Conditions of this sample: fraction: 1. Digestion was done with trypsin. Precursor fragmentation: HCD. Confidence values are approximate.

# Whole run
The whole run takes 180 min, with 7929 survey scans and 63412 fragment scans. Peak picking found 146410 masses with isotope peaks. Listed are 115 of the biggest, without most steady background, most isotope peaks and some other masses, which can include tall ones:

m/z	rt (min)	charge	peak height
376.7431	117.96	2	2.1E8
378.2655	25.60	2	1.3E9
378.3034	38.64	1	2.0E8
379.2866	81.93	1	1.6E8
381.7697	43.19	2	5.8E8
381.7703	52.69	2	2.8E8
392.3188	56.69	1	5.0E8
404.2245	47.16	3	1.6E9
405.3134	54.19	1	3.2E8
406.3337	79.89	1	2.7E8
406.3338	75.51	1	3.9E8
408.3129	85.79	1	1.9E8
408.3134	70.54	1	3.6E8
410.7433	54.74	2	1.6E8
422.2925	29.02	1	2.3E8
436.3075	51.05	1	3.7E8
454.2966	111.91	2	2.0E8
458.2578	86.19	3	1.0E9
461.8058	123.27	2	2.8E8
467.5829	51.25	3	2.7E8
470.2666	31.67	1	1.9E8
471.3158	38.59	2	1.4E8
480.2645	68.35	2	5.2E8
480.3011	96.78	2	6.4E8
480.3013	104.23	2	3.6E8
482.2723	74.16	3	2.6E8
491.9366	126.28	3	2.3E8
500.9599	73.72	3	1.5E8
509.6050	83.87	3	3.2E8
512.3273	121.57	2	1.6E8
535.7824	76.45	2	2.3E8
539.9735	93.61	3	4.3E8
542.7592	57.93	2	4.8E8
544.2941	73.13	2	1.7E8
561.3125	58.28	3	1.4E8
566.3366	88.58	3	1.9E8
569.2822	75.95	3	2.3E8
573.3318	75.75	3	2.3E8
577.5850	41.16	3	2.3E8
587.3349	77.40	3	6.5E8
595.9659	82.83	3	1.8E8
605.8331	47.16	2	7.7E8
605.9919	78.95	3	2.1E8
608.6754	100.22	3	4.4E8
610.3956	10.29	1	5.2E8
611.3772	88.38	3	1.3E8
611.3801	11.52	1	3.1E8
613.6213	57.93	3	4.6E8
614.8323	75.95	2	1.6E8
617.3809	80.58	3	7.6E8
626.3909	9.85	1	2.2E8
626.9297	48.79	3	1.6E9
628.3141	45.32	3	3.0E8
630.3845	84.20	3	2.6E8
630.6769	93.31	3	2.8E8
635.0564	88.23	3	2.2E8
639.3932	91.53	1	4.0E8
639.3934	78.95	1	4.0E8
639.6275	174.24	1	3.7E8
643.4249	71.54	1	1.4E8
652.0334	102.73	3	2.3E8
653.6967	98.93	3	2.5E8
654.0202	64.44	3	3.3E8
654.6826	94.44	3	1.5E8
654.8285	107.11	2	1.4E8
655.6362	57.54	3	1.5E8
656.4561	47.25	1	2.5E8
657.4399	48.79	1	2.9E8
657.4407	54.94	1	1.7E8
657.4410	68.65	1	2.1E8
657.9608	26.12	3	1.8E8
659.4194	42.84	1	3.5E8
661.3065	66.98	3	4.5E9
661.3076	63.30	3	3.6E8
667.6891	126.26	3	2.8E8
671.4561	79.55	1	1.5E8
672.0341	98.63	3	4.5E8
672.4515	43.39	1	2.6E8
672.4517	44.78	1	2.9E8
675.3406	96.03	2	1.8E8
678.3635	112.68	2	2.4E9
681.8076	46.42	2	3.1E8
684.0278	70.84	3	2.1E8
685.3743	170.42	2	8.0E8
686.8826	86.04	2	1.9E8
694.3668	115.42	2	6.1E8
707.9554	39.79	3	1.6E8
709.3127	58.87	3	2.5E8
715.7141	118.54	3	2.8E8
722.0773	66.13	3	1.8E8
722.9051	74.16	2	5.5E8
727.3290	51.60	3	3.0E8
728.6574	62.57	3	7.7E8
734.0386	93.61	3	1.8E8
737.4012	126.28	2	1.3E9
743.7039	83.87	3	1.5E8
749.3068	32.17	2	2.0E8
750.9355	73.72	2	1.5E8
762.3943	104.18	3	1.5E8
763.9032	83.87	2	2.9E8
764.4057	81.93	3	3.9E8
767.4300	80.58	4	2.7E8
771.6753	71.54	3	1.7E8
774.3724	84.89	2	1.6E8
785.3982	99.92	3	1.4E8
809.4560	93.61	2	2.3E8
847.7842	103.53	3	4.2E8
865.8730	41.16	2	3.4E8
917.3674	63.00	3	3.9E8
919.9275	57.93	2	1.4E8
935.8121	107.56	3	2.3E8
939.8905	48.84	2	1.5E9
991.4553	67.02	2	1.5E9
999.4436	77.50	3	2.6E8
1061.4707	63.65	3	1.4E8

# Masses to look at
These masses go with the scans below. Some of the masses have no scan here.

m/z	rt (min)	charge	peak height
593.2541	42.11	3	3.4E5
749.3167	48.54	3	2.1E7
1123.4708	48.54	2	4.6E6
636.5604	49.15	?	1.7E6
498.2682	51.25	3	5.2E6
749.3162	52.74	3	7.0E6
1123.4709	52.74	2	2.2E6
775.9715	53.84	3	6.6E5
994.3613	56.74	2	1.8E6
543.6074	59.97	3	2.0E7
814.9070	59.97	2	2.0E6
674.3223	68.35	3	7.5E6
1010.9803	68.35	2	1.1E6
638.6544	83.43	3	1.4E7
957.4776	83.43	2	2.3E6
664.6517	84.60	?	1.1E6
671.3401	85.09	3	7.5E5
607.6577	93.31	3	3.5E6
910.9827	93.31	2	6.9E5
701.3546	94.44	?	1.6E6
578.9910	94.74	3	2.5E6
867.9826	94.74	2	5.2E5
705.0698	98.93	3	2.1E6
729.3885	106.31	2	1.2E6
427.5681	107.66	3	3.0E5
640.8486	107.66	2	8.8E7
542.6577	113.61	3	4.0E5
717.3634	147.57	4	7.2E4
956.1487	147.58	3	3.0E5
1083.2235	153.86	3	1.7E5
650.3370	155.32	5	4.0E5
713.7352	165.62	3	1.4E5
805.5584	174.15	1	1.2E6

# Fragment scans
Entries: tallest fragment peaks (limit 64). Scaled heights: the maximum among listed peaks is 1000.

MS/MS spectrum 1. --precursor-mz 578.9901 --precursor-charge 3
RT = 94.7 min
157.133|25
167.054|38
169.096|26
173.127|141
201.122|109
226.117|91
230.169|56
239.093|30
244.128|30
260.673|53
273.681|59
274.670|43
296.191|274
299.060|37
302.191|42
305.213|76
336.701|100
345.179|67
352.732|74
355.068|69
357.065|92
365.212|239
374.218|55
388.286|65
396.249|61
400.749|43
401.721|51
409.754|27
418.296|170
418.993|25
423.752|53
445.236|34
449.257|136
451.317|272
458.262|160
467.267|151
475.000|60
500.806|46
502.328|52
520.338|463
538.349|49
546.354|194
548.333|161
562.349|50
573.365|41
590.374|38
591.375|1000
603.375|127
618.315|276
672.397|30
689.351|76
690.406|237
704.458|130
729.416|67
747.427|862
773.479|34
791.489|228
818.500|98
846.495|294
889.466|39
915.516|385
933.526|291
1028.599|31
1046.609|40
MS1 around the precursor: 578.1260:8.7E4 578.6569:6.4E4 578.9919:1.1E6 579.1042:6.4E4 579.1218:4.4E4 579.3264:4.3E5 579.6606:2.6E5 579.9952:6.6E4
Peak identities: 451.317 y1 +K(tmtpro), 618.315 y2 +S(ph), 689.351 y3 +A, 345.179 y3++, 401.721 y4++ +L, 889.466 y5 +S, 445.236 y5++, 418.296 b1 +(tmtpro)-L, 546.354 b2 +Q, 603.375 b3 +G, 690.406 b4 +S, 747.427 b5 +G, 846.495 b6 +V, 933.526 b7 +S, 1046.609 b8 +L, 520.338 y2-H3PO4, 260.673 y2-H3PO4++, 591.375 y3-H3PO4, 296.191 y3-H3PO4++, 704.458 y4-H3PO4, 352.732 y4-H3PO4++, 791.489 y5-H3PO4, 396.249 y5-H3PO4++, 672.397 b4-H2O, 729.416 b5-H2O, 915.516 b7-H2O, 1028.599 b8-H2O, 818.500 a6, 173.127 internal-SL-CO, 201.122 internal-SL, 226.117 internal-SGV-H2O, 244.128 internal-SGV, 305.213 intact tag
Match: (tmtpro)-LQGSGVSLAS(ph)K(tmtpro) - 0.99

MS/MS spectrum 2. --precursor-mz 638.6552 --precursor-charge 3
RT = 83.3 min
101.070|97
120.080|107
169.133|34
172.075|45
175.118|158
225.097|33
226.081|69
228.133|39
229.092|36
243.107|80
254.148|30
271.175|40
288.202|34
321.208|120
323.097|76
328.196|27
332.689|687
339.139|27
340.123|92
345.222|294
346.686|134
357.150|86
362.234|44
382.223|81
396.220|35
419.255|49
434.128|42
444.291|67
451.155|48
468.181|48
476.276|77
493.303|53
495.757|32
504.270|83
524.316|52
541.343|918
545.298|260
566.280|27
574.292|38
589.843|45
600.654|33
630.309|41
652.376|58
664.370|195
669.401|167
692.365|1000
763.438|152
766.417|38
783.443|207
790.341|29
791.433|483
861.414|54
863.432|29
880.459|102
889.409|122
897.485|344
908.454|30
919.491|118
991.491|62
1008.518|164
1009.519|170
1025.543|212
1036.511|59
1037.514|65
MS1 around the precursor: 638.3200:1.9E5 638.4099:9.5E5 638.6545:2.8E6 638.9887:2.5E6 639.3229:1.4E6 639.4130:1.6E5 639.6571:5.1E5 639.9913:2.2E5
Peak identities: 175.118 y1 +R, 288.202 y2 +L, 345.222 y3 +G, 444.291 y4 +V, 541.343 y5 +P, 271.175 y5++, 669.401 y6 +Q, 783.443 y7 +N, 897.485 y8 +N, 1025.543 y9 +Q, 362.234 b1 +(tmtpro)-G, 419.255 b2 +G, 476.276 b3 +G, 790.341 b5 +S(ph)F, 889.409 b6 +V, 328.196 y3-NH3, 524.316 y5-NH3, 652.376 y6-NH3, 766.417 y7-NH3, 880.459 y8-NH3, 1008.518 y9-NH3, 545.298 b4-H3PO4, 692.365 b5-H3PO4, 791.433 b6-H3PO4, 919.491 b7-H3PO4, 861.414 a6, 228.133 internal-VQ, 229.092 internal-NN, 243.107 internal-QN, 254.148 internal-PVG, 357.150 internal-QNN, 101.070 immonium Q, 120.080 immonium F, 1009.519 y9-NH3 isotope
Match: (tmtpro)-GGGS(ph)FVQNNQPVGLR - 0.99

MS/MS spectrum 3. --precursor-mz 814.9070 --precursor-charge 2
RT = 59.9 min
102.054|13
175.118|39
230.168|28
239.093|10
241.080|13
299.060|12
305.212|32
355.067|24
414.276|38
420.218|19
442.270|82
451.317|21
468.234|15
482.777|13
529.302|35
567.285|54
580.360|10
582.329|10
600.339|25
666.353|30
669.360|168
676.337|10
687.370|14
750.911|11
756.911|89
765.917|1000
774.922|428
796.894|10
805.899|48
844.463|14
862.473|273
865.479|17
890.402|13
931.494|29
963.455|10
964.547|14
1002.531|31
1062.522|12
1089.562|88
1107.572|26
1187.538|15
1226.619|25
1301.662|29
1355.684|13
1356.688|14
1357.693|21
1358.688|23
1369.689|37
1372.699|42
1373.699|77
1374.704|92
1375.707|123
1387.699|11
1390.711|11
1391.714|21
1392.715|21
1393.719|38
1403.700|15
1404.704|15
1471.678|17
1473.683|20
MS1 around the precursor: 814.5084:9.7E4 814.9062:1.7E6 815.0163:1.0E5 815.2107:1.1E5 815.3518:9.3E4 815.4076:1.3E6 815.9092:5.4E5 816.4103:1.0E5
Peak identities: 175.118 y1 +R, 420.218 y4 +SSA, 567.285 y5 +F, 666.353 y6 +V, 862.473 y8 +PV, 1187.538 y11 +SAS(ph), 442.270 b1 +(tmtpro)-H, 529.302 b2 +S, 600.339 b3 +A, 963.455 b6 +S(ph)PV, 1062.522 b7 +V, 844.463 y8-H2O, 931.494 y9-H3PO4, 1002.531 y10-H3PO4, 1089.562 y11-H3PO4, 582.329 b3-H2O, 669.360 b4-H3PO4, 865.479 b6-H3PO4, 964.547 b7-H3PO4, 482.777 b7-H3PO4++, 414.276 a1, 765.917 p-H3PO4++, 805.899 p-H2O++, 305.212 intact tag
Match: (tmtpro)-HSAS(ph)PVVFSSAR - 0.99

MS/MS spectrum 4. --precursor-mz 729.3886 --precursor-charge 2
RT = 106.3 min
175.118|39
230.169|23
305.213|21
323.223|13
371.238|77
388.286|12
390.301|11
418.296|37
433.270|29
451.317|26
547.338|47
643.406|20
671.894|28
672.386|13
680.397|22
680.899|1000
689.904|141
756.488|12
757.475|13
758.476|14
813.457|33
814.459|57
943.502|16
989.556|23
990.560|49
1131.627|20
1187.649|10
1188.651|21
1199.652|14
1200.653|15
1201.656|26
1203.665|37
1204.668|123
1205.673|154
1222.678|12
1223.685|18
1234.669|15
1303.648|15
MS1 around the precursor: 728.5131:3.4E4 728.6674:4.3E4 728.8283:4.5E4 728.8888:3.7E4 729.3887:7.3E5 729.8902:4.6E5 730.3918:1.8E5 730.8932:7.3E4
Peak identities: 175.118 y1 +R, 371.238 y3 +PV, 418.296 b1 +(tmtpro)-L, 547.338 b2 +E, 757.475 b4 +PL, 813.457 y7-H3PO4, 989.556 b6-H3PO4, 390.301 a1, 680.397 p-H3PO4++, 305.213 intact tag
Match: (tmtpro)-LEPLYS(ph)PVR - 0.80

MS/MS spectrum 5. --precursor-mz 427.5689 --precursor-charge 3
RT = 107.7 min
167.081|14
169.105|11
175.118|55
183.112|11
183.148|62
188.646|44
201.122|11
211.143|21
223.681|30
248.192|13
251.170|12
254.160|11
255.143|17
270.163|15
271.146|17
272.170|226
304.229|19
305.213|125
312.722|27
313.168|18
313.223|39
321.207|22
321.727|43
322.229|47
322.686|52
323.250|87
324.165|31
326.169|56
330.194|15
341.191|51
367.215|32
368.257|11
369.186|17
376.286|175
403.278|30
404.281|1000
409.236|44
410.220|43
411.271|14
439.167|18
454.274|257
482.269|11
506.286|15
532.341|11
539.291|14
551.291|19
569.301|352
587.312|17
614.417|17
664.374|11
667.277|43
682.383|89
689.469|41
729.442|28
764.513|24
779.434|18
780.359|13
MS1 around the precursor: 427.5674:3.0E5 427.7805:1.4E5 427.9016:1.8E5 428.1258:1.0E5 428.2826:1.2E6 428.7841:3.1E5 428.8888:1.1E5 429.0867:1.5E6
Peak identities: 175.118 y1 +R, 272.170 y2 +P, 439.167 y3 +S(ph), 667.277 y5 +DL, 780.359 y6 +L, 404.281 b1 +(tmtpro)-V, 614.417 b3 +PL, 729.442 b4 +D, 254.160 y2-H2O, 255.143 y2-NH3, 341.191 y3-H3PO4, 454.274 y4-H3PO4, 569.301 y5-H3PO4, 682.383 y6-H3PO4, 779.434 y7-H3PO4, 376.286 a1, 183.148 internal-PL-CO, 211.143 internal-PL, 326.169 internal-PLD, 305.213 intact tag
Match: (tmtpro)-VPLDLS(ph)PR - 0.99

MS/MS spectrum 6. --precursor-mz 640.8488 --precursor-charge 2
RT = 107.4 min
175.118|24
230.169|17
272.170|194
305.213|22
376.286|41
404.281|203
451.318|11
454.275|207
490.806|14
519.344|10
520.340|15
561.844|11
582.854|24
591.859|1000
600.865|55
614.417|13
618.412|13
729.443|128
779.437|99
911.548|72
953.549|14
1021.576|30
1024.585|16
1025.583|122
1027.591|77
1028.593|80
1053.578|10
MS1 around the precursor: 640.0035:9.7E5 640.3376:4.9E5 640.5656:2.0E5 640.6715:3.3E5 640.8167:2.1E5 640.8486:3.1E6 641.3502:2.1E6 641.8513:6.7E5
Same neutral mass as scan 5, in a different charge state and at about the same time. Recurring here: that scan's b1, b3, b4, y1 and y2.
Peak identities: 175.118 y1 +R, 272.170 y2 +P, 404.281 b1 +(tmtpro)-V, 614.417 b3 +PL, 729.443 b4 +D, 454.275 y4-H3PO4, 779.437 y7-H3PO4, 911.548 b6-H3PO4, 376.286 a1, 591.859 p-H3PO4++, 305.213 intact tag
Match: (tmtpro)-VPLDLS(ph)PR - 0.99

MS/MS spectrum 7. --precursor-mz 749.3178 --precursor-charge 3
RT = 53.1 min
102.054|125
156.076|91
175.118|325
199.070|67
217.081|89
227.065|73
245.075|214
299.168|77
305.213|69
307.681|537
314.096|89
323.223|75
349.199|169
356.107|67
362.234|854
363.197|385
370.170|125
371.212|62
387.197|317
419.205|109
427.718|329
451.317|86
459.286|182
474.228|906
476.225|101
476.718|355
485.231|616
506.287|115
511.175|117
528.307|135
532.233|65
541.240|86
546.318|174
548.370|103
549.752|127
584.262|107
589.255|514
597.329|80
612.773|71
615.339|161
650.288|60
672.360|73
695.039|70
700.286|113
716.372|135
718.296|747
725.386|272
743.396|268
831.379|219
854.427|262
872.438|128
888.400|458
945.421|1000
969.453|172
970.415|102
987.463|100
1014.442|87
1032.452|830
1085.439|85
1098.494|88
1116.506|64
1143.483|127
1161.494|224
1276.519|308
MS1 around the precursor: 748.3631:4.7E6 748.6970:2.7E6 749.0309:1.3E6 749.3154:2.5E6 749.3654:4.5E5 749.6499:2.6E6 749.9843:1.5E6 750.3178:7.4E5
Peak identities: 175.118 y1 +R, 387.197 y3 +PD, 474.228 y4 +S, 589.255 y5 +D, 718.296 y6 +E, 831.379 y7 +L, 888.400 y8 +G, 945.421 y9 +G, 1032.452 y10 +S, 1161.494 y11 +E, 1276.519 y12 +D, 362.234 b1 +(tmtpro)-G, 459.286 b2 +P, 546.318 b3 +S, 970.415 b6 +S(ph)QE, 1085.439 b7 +D, 370.170 y3-NH3, 700.286 y6-H2O, 1014.442 y10-H2O, 1143.483 y11-H2O, 528.307 b3-H2O, 615.339 b4-H3PO4, 743.396 b5-H3PO4, 872.438 b6-H3PO4, 987.463 b7-H3PO4, 1116.506 b8-H3PO4, 199.070 internal-ES-H2O, 217.081 internal-ES, 227.065 internal-ED-H2O, 245.075 internal-ED, 102.054 immonium E, 305.213 intact tag
Match: (tmtpro)-GPSS(ph)QEDESGGLEDSPDR - 0.95

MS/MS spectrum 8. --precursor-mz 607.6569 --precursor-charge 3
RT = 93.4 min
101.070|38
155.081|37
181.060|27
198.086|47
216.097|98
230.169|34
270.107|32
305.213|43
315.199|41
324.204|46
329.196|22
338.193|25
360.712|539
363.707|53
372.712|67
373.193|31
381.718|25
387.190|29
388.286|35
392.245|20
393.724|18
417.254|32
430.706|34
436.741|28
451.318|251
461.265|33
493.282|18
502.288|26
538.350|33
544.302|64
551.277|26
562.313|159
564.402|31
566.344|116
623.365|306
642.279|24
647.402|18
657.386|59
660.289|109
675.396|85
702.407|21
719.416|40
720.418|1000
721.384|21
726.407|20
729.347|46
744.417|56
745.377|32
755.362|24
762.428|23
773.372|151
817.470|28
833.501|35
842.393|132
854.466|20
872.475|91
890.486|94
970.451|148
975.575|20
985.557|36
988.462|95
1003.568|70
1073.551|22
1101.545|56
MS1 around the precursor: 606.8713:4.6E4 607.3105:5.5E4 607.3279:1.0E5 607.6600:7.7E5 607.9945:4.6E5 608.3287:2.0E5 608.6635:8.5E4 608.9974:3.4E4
Peak identities: 451.318 y1 +K(tmtpro), 566.344 y2 +D, 623.365 y3 +G, 720.418 y4 +P, 360.712 y4++, 833.501 y5 +L, 417.254 y5++, 392.245 b1 +(tmtpro)-S, 660.289 b3 +S(ph)T, 773.372 b4 +L, 988.462 b6 +SQ, 1101.545 b7 +L, 702.407 y4-H2O, 461.265 b2-H3PO4, 562.313 b3-H3PO4, 642.279 b3-H2O, 675.396 b4-H3PO4, 755.362 b4-H2O, 762.428 b5-H3PO4, 842.393 b5-H2O, 890.486 b6-H3PO4, 970.451 b6-H2O, 1003.568 b7-H3PO4, 745.377 a4, 1073.551 a7, 155.081 internal-PG, 198.086 internal-SQ-H2O, 216.097 internal-SQ, 270.107 internal-PGD, 101.070 immonium Q, 305.213 intact tag
Match: (tmtpro)-SS(ph)TLSQLPGDK(tmtpro) - 0.90; (tmtpro)-S(ph)STLSQLPGDK(tmtpro) - 0.05

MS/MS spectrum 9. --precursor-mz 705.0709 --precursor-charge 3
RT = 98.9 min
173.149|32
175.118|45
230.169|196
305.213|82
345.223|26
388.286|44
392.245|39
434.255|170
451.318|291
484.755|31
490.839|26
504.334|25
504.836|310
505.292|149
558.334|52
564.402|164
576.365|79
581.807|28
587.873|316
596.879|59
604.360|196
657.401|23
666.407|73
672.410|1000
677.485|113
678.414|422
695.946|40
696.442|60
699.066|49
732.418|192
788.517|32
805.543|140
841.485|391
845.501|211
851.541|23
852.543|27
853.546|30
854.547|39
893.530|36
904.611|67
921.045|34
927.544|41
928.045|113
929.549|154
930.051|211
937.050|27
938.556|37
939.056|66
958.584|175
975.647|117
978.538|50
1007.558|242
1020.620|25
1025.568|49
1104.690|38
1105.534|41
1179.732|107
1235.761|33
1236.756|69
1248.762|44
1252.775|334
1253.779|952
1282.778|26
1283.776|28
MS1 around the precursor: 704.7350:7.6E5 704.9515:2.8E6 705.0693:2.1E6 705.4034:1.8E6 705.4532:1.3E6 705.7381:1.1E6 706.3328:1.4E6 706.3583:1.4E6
Peak identities: 175.118 y1 +R, 345.223 y3 +LG, 558.334 y5 +NV, 657.401 y6 +V, 841.485 y8 +PS, 1105.534 y10 +PS(ph), 392.245 b1 +(tmtpro)-S, 576.365 b3 +LA, 504.836 b4++ +K(tmtpro), 1007.558 y10-H3PO4, 587.873 b6-H3PO4++, 672.410 p-H3PO4+++, 699.066 p-H2O+++, 305.213 intact tag
Match: (tmtpro)-SLAK(tmtpro)PS(ph)PSVNVLGR - 0.99

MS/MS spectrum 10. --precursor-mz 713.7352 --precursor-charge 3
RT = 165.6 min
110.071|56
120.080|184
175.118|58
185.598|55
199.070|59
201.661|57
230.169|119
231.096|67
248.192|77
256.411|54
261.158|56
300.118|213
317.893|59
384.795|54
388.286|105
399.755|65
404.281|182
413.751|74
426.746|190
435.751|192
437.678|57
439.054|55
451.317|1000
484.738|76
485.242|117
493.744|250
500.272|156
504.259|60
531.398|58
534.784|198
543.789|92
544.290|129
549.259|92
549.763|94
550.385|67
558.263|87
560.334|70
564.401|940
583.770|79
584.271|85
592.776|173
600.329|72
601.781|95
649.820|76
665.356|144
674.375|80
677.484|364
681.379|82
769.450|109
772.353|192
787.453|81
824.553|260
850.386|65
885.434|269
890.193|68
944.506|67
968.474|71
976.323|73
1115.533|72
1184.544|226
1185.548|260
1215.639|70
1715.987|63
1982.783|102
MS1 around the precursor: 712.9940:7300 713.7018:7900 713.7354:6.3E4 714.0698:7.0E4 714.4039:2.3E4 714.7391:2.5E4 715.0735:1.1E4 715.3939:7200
Peak identities: 451.317 y1 +K(tmtpro), 564.401 y2 +L, 677.484 y3 +I, 824.553 y4 +F, 404.281 b1 +(tmtpro)-V, 772.353 b5, 885.434 b6 +L, 1115.533 b8 +TE, 560.334 b3-H3PO4, 674.375 b5-H3PO4, 787.453 b6-H3PO4, 968.474 b7-H2O, 1184.544 b9-H2O, 231.096 internal-TE, 261.158 internal-LF, 120.080 immonium F, 1185.548 b9-H2O isotope
Match: (tmtpro)-VSS(ph)GGLTESLFILK(tmtpro) - 0.60; (tmtpro)-VS(ph)SGGLTESLFILK(tmtpro) - 0.35

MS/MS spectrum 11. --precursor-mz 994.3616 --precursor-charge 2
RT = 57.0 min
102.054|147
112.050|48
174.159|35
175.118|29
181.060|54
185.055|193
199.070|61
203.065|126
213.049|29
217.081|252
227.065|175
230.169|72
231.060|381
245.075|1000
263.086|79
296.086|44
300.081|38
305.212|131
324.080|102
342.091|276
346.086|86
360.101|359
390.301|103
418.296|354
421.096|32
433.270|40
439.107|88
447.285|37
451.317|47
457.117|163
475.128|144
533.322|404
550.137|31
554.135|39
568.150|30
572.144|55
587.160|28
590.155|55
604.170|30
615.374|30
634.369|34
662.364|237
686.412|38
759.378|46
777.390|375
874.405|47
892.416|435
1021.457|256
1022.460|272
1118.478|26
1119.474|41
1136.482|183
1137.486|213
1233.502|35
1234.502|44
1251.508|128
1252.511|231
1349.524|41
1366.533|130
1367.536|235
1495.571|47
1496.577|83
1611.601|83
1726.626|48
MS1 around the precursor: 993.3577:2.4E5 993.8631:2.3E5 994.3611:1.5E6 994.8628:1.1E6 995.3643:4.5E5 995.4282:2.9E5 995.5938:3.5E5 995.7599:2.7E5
Peak identities: 263.086 y2 +ED, 418.296 b1 +(tmtpro)-L, 533.322 b2 +D, 662.364 b3 +E, 777.390 b4 +D, 892.416 b5 +D, 1021.457 b6 +E, 1136.482 b7 +D, 1251.508 b8 +D, 1366.533 b9 +D, 1495.571 b10 +E, 245.075 y2-H2O, 360.101 y3-H2O, 475.128 y4-H2O, 604.170 y5-H2O, 759.378 b4-H2O, 874.405 b5-H2O, 1118.478 b7-H2O, 1233.502 b8-H2O, 390.301 a1, 634.369 a3, 203.065 internal-DD-CO, 231.060 internal-DD, 346.086 internal-DDD, 102.054 immonium E, 305.212 intact tag, 1022.460 b6 isotope, 1137.486 b7 isotope, 1234.502 b8-H2O isotope, 1496.577 b10 isotope
Match: (tmtpro)-LDEDDEDDDEDDED - 0.99

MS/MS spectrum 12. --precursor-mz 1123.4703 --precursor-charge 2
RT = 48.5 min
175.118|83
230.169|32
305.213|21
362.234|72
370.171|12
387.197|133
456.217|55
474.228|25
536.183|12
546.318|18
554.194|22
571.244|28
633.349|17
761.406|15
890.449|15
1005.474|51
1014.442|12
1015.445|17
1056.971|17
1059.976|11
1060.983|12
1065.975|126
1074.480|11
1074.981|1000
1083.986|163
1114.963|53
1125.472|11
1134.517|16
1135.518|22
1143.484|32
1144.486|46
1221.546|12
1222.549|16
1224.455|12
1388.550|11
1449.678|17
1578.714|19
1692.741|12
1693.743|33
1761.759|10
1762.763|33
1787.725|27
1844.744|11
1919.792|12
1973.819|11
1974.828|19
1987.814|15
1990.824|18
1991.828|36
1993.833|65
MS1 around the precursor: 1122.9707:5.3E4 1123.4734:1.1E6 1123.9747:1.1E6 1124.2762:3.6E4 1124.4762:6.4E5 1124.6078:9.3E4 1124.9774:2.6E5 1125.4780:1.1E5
The same neutral mass as scan 7, in a different charge state, but 5 min earlier. A modification may sit on another residue here, which would move the fragments between the two sites. Recurring here: scan 7's b1, b3, y1 and y3.
Peak identities: 175.118 y1 +R, 387.197 y3 +PD, 554.194 y4 +S(ph), 362.234 b1 +(tmtpro)-G, 546.318 b3 +PS, 633.349 b4 +S, 761.406 b5 +Q, 890.449 b6 +E, 1005.474 b7 +D, 1134.517 b8 +E, 1221.546 b9 +S, 1692.741 b14, 370.171 y3-NH3, 456.217 y4-H3PO4, 536.183 y4-H2O, 571.244 y5-H3PO4, 1014.442 y10-H3PO4, 1143.484 y11-H3PO4, 1761.759 b15-H3PO4, 1074.480 p-H3PO4++, 1114.963 p-NH3++, 305.213 intact tag, 1135.518 b8 isotope, 1222.549 b9 isotope
Match: (tmtpro)-GPSSQEDESGGLEDS(ph)PDR - 0.99

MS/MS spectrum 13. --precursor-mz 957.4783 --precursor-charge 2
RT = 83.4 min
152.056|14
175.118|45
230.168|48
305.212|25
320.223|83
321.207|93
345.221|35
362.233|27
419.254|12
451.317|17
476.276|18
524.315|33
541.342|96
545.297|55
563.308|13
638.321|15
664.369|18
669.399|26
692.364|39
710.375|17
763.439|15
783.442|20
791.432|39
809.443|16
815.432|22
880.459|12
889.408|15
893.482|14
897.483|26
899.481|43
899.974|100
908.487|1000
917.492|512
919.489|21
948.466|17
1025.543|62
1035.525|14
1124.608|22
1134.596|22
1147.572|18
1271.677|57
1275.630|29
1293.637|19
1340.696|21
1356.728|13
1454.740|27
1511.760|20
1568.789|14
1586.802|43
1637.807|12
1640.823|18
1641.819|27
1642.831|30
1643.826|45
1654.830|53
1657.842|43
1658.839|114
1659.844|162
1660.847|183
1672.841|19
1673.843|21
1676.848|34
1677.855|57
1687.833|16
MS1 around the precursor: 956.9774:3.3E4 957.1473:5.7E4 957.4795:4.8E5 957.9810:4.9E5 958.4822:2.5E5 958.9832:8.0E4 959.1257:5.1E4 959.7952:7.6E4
The same neutral mass as scan 2, at another charge and at about the same time. The peaks in common include scan 2's b6, y1, y3, y5, y6, y7, y8 and y9.
Peak identities: 175.118 y1 +R, 345.221 y3 +GL, 541.342 y5 +PV, 669.399 y6 +Q, 783.442 y7 +N, 897.483 y8 +N, 1025.543 y9 +Q, 1124.608 y10 +V, 1271.677 y11 +F, 362.233 b1 +(tmtpro)-G, 419.254 b2 +G, 476.276 b3 +G, 889.408 b6 +S(ph)FV, 524.315 y5-NH3, 880.459 y8-NH3, 1340.696 y12-H3PO4, 1454.740 y14-H3PO4, 545.297 b4-H3PO4, 692.364 b5-H3PO4, 791.432 b6-H3PO4, 919.489 b7-H3PO4, 1147.572 b9-H3PO4, 1275.630 b10-H3PO4, 908.487 p-H3PO4++, 948.466 p-H2O++, 305.212 intact tag
Match: (tmtpro)-GGGS(ph)FVQNNQPVGLR - 0.98

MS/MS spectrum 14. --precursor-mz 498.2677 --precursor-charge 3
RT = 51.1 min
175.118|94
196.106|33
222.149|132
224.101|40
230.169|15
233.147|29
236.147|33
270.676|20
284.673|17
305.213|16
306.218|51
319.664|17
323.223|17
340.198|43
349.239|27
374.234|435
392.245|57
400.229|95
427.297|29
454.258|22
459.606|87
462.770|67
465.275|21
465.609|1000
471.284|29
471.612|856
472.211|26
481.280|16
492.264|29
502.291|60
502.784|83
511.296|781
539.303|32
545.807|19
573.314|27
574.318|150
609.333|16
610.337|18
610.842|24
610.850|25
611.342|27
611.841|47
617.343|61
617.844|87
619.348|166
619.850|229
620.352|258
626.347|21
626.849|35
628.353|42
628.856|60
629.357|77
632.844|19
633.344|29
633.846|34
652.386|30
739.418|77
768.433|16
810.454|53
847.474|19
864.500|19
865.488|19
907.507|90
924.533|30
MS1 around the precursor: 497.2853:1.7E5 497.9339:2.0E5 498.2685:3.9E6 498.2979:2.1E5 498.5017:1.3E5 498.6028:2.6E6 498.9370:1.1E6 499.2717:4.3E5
Peak identities: 175.118 y1 +R, 400.229 y3 +PQ, 924.533 y8, 462.770 y8++, 511.296 y9++ +P, 472.211 b1 +(tmtpro)-S(ph), 539.303 y4-NH3, 652.386 y5-NH3, 739.418 y6-NH3, 810.454 y7-NH3, 907.507 y8-NH3, 454.258 y8-NH3++, 502.291 y9-H2O++, 502.784 y9-NH3++, 471.284 b2-H3PO4, 610.850 b9-H3PO4++, 465.609 p-H3PO4+++, 492.264 p-H2O+++, 305.213 intact tag
Match: (tmtpro)-S(ph)PPASLRPQR - 0.60

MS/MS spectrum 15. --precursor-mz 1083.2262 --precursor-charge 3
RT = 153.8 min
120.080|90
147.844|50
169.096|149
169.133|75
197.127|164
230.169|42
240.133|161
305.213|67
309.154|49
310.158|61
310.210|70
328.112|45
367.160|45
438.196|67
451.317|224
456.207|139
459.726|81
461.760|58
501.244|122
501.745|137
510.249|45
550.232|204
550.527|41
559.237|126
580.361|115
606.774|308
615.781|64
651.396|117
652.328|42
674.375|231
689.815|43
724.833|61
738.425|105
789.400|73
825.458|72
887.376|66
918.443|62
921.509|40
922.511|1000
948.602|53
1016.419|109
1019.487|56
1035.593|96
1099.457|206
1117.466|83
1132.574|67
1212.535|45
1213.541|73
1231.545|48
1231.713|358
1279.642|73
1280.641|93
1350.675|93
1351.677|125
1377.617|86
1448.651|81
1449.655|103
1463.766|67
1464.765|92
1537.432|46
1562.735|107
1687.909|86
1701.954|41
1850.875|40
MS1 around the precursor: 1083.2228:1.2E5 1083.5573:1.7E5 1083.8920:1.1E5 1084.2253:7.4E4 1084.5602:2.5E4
Peak identities: 451.317 y1 +K(tmtpro), 580.361 y2 +E, 651.396 y3 +A, 738.425 y4 +S, 825.458 y5 +S, 922.511 y6 +P, 461.760 y6++, 1035.593 y7 +I, 1231.713 y9 +PV, 887.376 b6, 1016.419 b7 +E, 1117.466 b8 +T, 1377.617 b10 +LF, 1448.651 b11 +A, 674.375 b5-H3PO4, 789.400 b6-H3PO4, 918.443 b7-H3PO4, 1019.487 b8-H3PO4, 1099.457 b8-H2O, 1132.574 b9-H3PO4, 1212.535 b9-H2O, 1279.642 b10-H3PO4, 1350.675 b11-H3PO4, 1463.766 b12-H3PO4, 169.096 internal-PA, 169.133 internal-PV-CO, 197.127 internal-PV, 240.133 internal-PAA, 310.210 internal-PVI, 456.207 internal-PAASE, 120.080 immonium F, 305.213 intact tag, 1280.641 b10-H3PO4 isotope, 1351.677 b11-H3PO4 isotope, 1449.655 b11 isotope, 1464.765 b12-H3PO4 isotope
Match: (tmtpro)-GSGS(ph)VDETLFALPAASEPVIPSSAEK(tmtpro) - 0.65; (tmtpro)-GS(ph)GSVDETLFALPAASEPVIPSSAEK(tmtpro) - 0.30

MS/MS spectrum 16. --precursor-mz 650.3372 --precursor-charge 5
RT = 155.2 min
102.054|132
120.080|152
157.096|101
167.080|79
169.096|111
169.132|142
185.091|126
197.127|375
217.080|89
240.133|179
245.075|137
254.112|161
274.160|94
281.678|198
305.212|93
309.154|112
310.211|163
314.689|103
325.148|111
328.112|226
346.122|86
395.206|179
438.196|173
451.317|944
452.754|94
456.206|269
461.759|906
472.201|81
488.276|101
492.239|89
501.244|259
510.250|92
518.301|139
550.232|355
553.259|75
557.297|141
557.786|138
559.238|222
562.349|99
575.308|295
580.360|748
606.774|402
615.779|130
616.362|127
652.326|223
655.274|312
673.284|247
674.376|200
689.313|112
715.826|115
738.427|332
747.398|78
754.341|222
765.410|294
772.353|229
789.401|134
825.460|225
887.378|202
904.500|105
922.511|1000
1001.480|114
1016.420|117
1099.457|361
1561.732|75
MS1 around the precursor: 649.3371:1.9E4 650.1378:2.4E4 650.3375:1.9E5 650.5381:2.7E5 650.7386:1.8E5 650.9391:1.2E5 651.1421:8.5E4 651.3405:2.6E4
Peak identities: 451.317 y1 +K(tmtpro), 580.360 y2 +E, 738.427 y4 +SA, 825.460 y5 +S, 922.511 y6 +P, 461.759 y6++, 518.301 y7++ +I, 616.362 y9++ +PV, 673.284 b4, 772.353 b5 +V, 887.378 b6 +D, 1016.420 b7 +E, 1561.732 b12, 562.349 y2-H2O, 281.678 y2-H2O++, 904.500 y6-H2O, 452.754 y6-H2O++, 488.276 b3-H3PO4, 575.308 b4-H3PO4, 655.274 b4-H2O, 674.376 b5-H3PO4, 754.341 b5-H2O, 789.401 b6-H3PO4, 1099.457 b8-H2O, 157.096 internal-PS-CO, 167.080 internal-PS-H2O, 169.096 internal-PA, 169.132 internal-PV-CO, 185.091 internal-PS, 197.127 internal-PV, 217.080 internal-SE, 240.133 internal-PAA, 245.075 internal-DE, 310.211 internal-PVI, 328.112 internal-DET-H2O, 346.122 internal-DET, 456.206 internal-PAASE, 472.201 internal-PSSAE, 553.259 internal-PAASEP, 102.054 immonium E, 120.080 immonium F, 305.212 intact tag
Match: (tmtpro)-GS(ph)GSVDETLFALPAASEPVIPSSAEK(tmtpro) - 0.95

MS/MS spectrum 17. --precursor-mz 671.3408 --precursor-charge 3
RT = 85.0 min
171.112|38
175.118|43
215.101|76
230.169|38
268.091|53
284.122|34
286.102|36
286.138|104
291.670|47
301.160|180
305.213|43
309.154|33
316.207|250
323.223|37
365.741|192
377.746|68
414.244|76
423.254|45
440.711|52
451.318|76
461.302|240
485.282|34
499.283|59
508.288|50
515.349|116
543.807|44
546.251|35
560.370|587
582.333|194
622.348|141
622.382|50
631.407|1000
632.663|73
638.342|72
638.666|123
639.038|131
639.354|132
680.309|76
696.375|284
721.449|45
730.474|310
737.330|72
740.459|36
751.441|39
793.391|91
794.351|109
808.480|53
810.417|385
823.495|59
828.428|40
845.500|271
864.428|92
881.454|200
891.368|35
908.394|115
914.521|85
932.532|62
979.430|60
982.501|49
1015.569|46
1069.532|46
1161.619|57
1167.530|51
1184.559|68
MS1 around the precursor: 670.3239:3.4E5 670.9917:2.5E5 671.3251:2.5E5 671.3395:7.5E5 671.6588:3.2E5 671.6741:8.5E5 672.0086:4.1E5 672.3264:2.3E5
Peak identities: 175.118 y1 +R, 680.309 y6, 737.330 y7 +G, 794.351 y8 +G, 908.394 y9 +N, 979.430 y10 +A, 461.302 b2 +(tmtpro)-GV, 560.370 b3 +V, 631.407 b4 +A, 730.474 b5 +V, 845.500 b6 +D, 932.532 b7 +S, 301.160 y3-H3PO4, 414.244 y4-H3PO4, 485.282 y5-H3PO4, 582.333 y6-H3PO4, 291.670 y6-H3PO4++, 639.354 y7-H3PO4, 696.375 y8-H3PO4, 810.417 y9-H3PO4, 891.368 y9-NH3, 881.454 y10-H3PO4, 982.501 y11-H3PO4, 1069.532 y12-H3PO4, 1184.559 y13-H3PO4, 914.521 b7-H2O, 1015.569 b8-H2O, 171.112 internal-VA, 215.101 internal-VD, 286.138 internal-AVD, 305.213 intact tag
Match: (tmtpro)-GVVAVDSTANGGPALGS(ph)R - 0.98

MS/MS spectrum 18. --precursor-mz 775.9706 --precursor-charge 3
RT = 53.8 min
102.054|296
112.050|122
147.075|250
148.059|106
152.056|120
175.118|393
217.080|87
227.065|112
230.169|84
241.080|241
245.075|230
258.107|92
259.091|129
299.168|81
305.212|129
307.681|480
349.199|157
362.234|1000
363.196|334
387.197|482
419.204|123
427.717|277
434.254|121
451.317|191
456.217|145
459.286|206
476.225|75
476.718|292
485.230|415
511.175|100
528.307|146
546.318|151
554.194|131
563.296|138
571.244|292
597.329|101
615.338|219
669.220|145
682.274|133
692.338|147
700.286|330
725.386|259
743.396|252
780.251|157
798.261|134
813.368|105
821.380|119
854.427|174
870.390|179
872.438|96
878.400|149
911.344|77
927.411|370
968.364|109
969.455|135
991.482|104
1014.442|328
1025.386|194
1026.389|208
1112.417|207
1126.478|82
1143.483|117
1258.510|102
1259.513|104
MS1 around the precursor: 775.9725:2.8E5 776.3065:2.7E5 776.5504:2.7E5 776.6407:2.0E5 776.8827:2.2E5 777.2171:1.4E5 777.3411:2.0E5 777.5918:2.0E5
Against scan 7, the neutral mass is about 79.96 Da heavier. Recurring here: scan 7's b1, b2, b3, y1 and y3. Moved by the same mass: scan 7's y4 to 554.194, y5 to 669.220, y6 to 798.261, y7 to 911.344, y8 to 968.364.
Peak identities: 175.118 y1 +R, 387.197 y3 +PD, 554.194 y4 +S(ph), 669.220 y5 +D, 798.261 y6 +E, 911.344 y7 +L, 968.364 y8 +G, 1025.386 y9 +G, 1112.417 y10 +S, 362.234 b1 +(tmtpro)-G, 459.286 b2 +P, 546.318 b3 +S, 456.217 y4-H3PO4, 571.244 y5-H3PO4, 700.286 y6-H3PO4, 780.251 y6-H2O, 813.368 y7-H3PO4, 870.390 y8-H3PO4, 927.411 y9-H3PO4, 1014.442 y10-H3PO4, 1143.483 y11-H3PO4, 1258.510 y12-H3PO4, 528.307 b3-H2O, 615.338 b4-H3PO4, 743.396 b5-H3PO4, 872.438 b6-H3PO4, 217.080 internal-ES, 227.065 internal-ED-H2O, 245.075 internal-ED, 258.107 internal-QE, 102.054 immonium E, 305.212 intact tag, 1026.389 y9 isotope, 1259.513 y12-H3PO4 isotope
Match: (tmtpro)-GPSS(ph)QEDESGGLEDS(ph)PDR - 0.90; (tmtpro)-GPS(ph)SQEDESGGLEDS(ph)PDR - 0.05

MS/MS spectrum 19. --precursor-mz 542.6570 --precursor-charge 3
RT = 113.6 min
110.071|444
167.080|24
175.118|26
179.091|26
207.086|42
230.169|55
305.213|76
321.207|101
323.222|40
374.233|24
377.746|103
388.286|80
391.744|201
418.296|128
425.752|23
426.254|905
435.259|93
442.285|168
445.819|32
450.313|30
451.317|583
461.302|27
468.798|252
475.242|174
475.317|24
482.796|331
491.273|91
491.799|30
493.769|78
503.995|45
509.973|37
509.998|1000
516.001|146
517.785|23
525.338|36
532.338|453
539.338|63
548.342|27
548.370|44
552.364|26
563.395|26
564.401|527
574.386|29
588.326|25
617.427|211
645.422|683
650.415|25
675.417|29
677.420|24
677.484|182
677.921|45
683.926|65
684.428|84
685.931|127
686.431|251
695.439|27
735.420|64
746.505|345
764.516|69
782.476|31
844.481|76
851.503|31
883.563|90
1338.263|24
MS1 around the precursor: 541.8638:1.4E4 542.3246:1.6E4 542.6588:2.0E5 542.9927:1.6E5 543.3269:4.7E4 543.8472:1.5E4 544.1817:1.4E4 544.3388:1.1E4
Peak identities: 451.317 y1 +K(tmtpro), 564.401 y2 +I, 677.484 y3 +I, 844.481 y4 +S(ph), 491.273 y5++ +H, 418.296 b1 +(tmtpro)-L, 532.338 b2 +N, 645.422 b3 +I, 782.476 b4 +H, 391.744 b4++, 475.242 b5++ +S(ph), 588.326 b7++ +II, 746.505 y4-H3PO4, 883.563 y5-H3PO4, 442.285 y5-H3PO4++, 851.503 b5-H3PO4, 426.254 b5-H3PO4++, 482.796 b6-H3PO4++, 539.338 b7-H3PO4++, 617.427 a3, 509.998 p-H3PO4+++, 110.071 immonium H, 305.213 intact tag
Match: (tmtpro)-LNIHS(ph)IIK(tmtpro) - 0.99

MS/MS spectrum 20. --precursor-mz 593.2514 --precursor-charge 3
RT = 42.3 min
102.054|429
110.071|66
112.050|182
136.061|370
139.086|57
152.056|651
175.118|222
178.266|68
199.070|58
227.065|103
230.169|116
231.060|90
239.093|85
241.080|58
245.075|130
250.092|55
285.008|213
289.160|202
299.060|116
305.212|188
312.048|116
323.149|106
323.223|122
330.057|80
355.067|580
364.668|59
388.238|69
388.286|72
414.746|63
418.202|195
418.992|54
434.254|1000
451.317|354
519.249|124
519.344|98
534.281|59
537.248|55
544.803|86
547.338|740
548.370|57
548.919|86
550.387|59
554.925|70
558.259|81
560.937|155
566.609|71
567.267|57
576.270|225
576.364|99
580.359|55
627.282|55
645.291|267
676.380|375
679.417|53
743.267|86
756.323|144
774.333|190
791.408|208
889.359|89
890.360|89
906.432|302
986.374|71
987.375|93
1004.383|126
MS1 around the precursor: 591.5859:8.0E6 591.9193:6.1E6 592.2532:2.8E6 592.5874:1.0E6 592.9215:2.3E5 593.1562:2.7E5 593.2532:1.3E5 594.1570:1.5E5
Peak identities: 175.118 y1 +R, 289.160 y2 +N, 418.202 y3 +E, 519.249 y4 +T, 576.270 y5 +G, 743.267 y6 +S(ph), 434.254 b1 +(tmtpro)-E, 547.338 b2 +I, 676.380 b3 +E, 791.408 b4 +D, 906.432 b5 +D, 558.259 y5-H2O, 645.291 y6-H3PO4, 323.149 y6-H3PO4++, 774.333 y7-H3PO4, 889.359 y8-H3PO4, 1004.383 y9-H3PO4, 519.344 a2, 227.065 internal-ED-H2O, 231.060 internal-DD, 245.075 internal-ED, 102.054 immonium E, 305.212 intact tag, 890.360 y8-H3PO4 isotope
Match: (tmtpro)-EIEDDES(ph)GTENR - 0.99

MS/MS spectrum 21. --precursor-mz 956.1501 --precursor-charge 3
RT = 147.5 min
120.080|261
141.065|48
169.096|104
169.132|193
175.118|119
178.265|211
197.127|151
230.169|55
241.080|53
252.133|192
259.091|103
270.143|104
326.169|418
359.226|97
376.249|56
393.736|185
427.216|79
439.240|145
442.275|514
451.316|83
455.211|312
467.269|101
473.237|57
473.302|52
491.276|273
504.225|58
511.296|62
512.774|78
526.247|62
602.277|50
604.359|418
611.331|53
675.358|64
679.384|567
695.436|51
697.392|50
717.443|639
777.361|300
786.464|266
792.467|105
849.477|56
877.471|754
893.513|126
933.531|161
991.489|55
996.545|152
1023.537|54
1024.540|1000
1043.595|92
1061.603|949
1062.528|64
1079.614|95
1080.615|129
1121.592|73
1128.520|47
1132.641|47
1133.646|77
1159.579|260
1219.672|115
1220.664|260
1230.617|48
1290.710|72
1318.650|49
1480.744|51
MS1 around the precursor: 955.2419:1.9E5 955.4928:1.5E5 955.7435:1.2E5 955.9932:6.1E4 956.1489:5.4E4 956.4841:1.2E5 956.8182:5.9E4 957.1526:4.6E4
Peak identities: 175.118 y1 +R, 442.275 y4 +PAV, 777.361 y7 +PAS(ph), 991.489 y9 +TL, 1062.528 y10 +A, 1159.579 y11 +P, 1230.617 y12 +A, 376.249 b1 +(tmtpro)-A, 491.276 b2 +D, 604.359 b3 +I, 717.443 b4 +I, 877.471 b5 +C(cam), 1024.540 b6 +F, 1121.592 b7 +P, 1220.664 b8 +V, 511.296 y5-H3PO4, 679.384 y7-H3PO4, 792.467 y8-H3PO4, 893.513 y9-H3PO4, 1061.603 y11-H3PO4, 1132.641 y12-H3PO4, 1219.672 y13-H3PO4, 1290.710 y14-H3PO4, 849.477 a5, 996.545 a6, 169.096 internal-AP, 169.132 internal-PV-CO, 197.127 internal-PV, 241.080 internal-EE-H2O, 252.133 internal-PAT-H2O, 259.091 internal-EE, 270.143 internal-PAT, 326.169 internal-PVE, 455.211 internal-PVEE, 473.237 internal-FPVE, 504.225 internal-C(cam)FPV, 526.247 internal-PVEEA, 120.080 immonium F
Match: (tmtpro)-ADIIC(cam)FPVEEASAPATLPAS(ph)PAVR - 0.99

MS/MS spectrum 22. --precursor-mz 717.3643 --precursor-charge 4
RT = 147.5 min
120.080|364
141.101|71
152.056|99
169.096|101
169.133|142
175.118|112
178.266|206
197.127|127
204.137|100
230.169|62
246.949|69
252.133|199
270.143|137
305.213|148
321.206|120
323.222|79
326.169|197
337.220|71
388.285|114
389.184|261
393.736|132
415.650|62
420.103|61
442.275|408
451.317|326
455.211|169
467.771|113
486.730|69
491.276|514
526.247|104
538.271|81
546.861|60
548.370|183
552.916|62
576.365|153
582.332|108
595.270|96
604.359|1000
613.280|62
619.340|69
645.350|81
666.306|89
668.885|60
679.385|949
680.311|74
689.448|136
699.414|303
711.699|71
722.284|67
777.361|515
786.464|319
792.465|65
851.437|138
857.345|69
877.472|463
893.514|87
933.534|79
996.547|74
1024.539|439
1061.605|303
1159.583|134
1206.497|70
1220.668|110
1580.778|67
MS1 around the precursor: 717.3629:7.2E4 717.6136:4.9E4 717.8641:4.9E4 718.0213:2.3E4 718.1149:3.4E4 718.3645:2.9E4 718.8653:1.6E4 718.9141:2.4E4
Same neutral mass as scan 21, at another charge and at about the same time. Shared peaks include that scan's b3, b5, b6, b8, y1, y4, y7 and y11.
Peak identities: 175.118 y1 +R, 442.275 y4 +PAV, 680.311 y6 +AS(ph), 777.361 y7 +P, 389.184 y7++, 1159.583 y11, 491.276 b2 +(tmtpro)-AD, 604.359 b3 +I, 877.472 b5 +IC(cam), 1024.539 b6 +F, 1220.668 b8 +PV, 582.332 y6-H3PO4, 679.385 y7-H3PO4, 792.465 y8-H3PO4, 893.514 y9-H3PO4, 1061.605 y11-H3PO4, 576.365 a3, 996.547 a6, 141.101 internal-AP-CO, 169.096 internal-AP, 169.133 internal-PV-CO, 197.127 internal-PV, 252.133 internal-PAT-H2O, 270.143 internal-PAT, 326.169 internal-PVE, 455.211 internal-PVEE, 526.247 internal-PVEEA, 613.280 internal-PVEEAS, 120.080 immonium F, 305.213 intact tag
Match: (tmtpro)-ADIIC(cam)FPVEEASAPATLPAS(ph)PAVR - 0.98

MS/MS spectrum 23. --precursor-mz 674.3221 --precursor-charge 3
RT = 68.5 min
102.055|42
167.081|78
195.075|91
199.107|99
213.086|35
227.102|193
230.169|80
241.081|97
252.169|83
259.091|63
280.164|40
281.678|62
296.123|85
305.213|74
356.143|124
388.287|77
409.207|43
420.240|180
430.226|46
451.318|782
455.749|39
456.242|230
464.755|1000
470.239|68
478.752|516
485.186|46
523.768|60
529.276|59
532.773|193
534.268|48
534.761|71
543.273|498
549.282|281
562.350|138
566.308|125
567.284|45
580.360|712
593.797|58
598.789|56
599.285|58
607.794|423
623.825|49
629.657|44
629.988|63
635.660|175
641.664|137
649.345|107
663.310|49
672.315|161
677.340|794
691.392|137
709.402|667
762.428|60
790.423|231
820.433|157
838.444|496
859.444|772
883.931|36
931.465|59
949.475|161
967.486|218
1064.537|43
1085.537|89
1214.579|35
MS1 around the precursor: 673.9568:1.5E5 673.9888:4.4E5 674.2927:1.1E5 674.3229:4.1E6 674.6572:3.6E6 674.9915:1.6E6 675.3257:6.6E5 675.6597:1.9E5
Peak identities: 451.318 y1 +K(tmtpro), 580.360 y2 +E, 709.402 y3 +E, 838.444 y4 +E, 967.486 y5 +E, 1064.537 y6 +P, 532.773 y6++, 420.240 b1 +(tmtpro)-D, 549.282 b2 +E, 677.340 b3 +Q, 790.423 b4 +L, 562.350 y2-H2O, 281.678 y2-H2O++, 691.392 y3-H2O, 820.433 y4-H2O, 949.475 y5-H2O, 523.768 y6-H2O++, 567.284 y7-H3PO4++, 623.825 y8-H3PO4++, 859.444 b5-H3PO4, 1085.537 b7-H3PO4, 1214.579 b8-H3PO4, 649.345 a3, 762.428 a4, 641.664 p-H3PO4+++, 199.107 internal-PE-CO, 227.102 internal-PE, 241.081 internal-EE-H2O, 259.091 internal-EE, 356.143 internal-PEE, 485.186 internal-PEEE, 102.055 immonium E, 305.213 intact tag
Match: (tmtpro)-DEQLS(ph)PEEEEK(tmtpro) - 0.99

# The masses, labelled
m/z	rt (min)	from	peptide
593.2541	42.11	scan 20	(tmtpro)-EIEDDES(ph)GTENR
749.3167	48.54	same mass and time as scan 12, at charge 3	(tmtpro)-GPSSQEDESGGLEDS(ph)PDR
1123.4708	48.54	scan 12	(tmtpro)-GPSSQEDESGGLEDS(ph)PDR
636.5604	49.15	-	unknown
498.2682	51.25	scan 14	(tmtpro)-S(ph)PPASLRPQR (uncertain)
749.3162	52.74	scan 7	(tmtpro)-GPSS(ph)QEDESGGLEDSPDR
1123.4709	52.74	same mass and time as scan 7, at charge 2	(tmtpro)-GPSS(ph)QEDESGGLEDSPDR
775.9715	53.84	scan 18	(tmtpro)-GPSS(ph)QEDESGGLEDS(ph)PDR (site uncertain)
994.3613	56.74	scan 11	(tmtpro)-LDEDDEDDDEDDED
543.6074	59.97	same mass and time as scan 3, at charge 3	(tmtpro)-HSAS(ph)PVVFSSAR
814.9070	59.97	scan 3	(tmtpro)-HSAS(ph)PVVFSSAR
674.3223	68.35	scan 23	(tmtpro)-DEQLS(ph)PEEEEK(tmtpro)
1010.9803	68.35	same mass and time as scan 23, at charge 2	(tmtpro)-DEQLS(ph)PEEEEK(tmtpro)
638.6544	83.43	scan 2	(tmtpro)-GGGS(ph)FVQNNQPVGLR
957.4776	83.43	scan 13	(tmtpro)-GGGS(ph)FVQNNQPVGLR
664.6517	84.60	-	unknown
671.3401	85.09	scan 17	(tmtpro)-GVVAVDSTANGGPALGS(ph)R
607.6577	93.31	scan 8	(tmtpro)-SS(ph)TLSQLPGDK(tmtpro) (site uncertain)
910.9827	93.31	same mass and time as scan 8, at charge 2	(tmtpro)-SS(ph)TLSQLPGDK(tmtpro) (site uncertain)
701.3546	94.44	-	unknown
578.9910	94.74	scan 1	(tmtpro)-LQGSGVSLAS(ph)K(tmtpro)
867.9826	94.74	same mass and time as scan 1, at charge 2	(tmtpro)-LQGSGVSLAS(ph)K(tmtpro)
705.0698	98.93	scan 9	(tmtpro)-SLAK(tmtpro)PS(ph)PSVNVLGR
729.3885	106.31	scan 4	(tmtpro)-LEPLYS(ph)PVR (uncertain)
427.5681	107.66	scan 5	(tmtpro)-VPLDLS(ph)PR
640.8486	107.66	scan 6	(tmtpro)-VPLDLS(ph)PR
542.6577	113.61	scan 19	(tmtpro)-LNIHS(ph)IIK(tmtpro)
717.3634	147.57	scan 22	(tmtpro)-ADIIC(cam)FPVEEASAPATLPAS(ph)PAVR
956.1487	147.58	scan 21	(tmtpro)-ADIIC(cam)FPVEEASAPATLPAS(ph)PAVR
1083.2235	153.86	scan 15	(tmtpro)-GSGS(ph)VDETLFALPAASEPVIPSSAEK(tmtpro) (site uncertain)
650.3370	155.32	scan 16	(tmtpro)-GS(ph)GSVDETLFALPAASEPVIPSSAEK(tmtpro)
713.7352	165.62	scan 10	(tmtpro)-VSS(ph)GGLTESLFILK(tmtpro) (site uncertain)
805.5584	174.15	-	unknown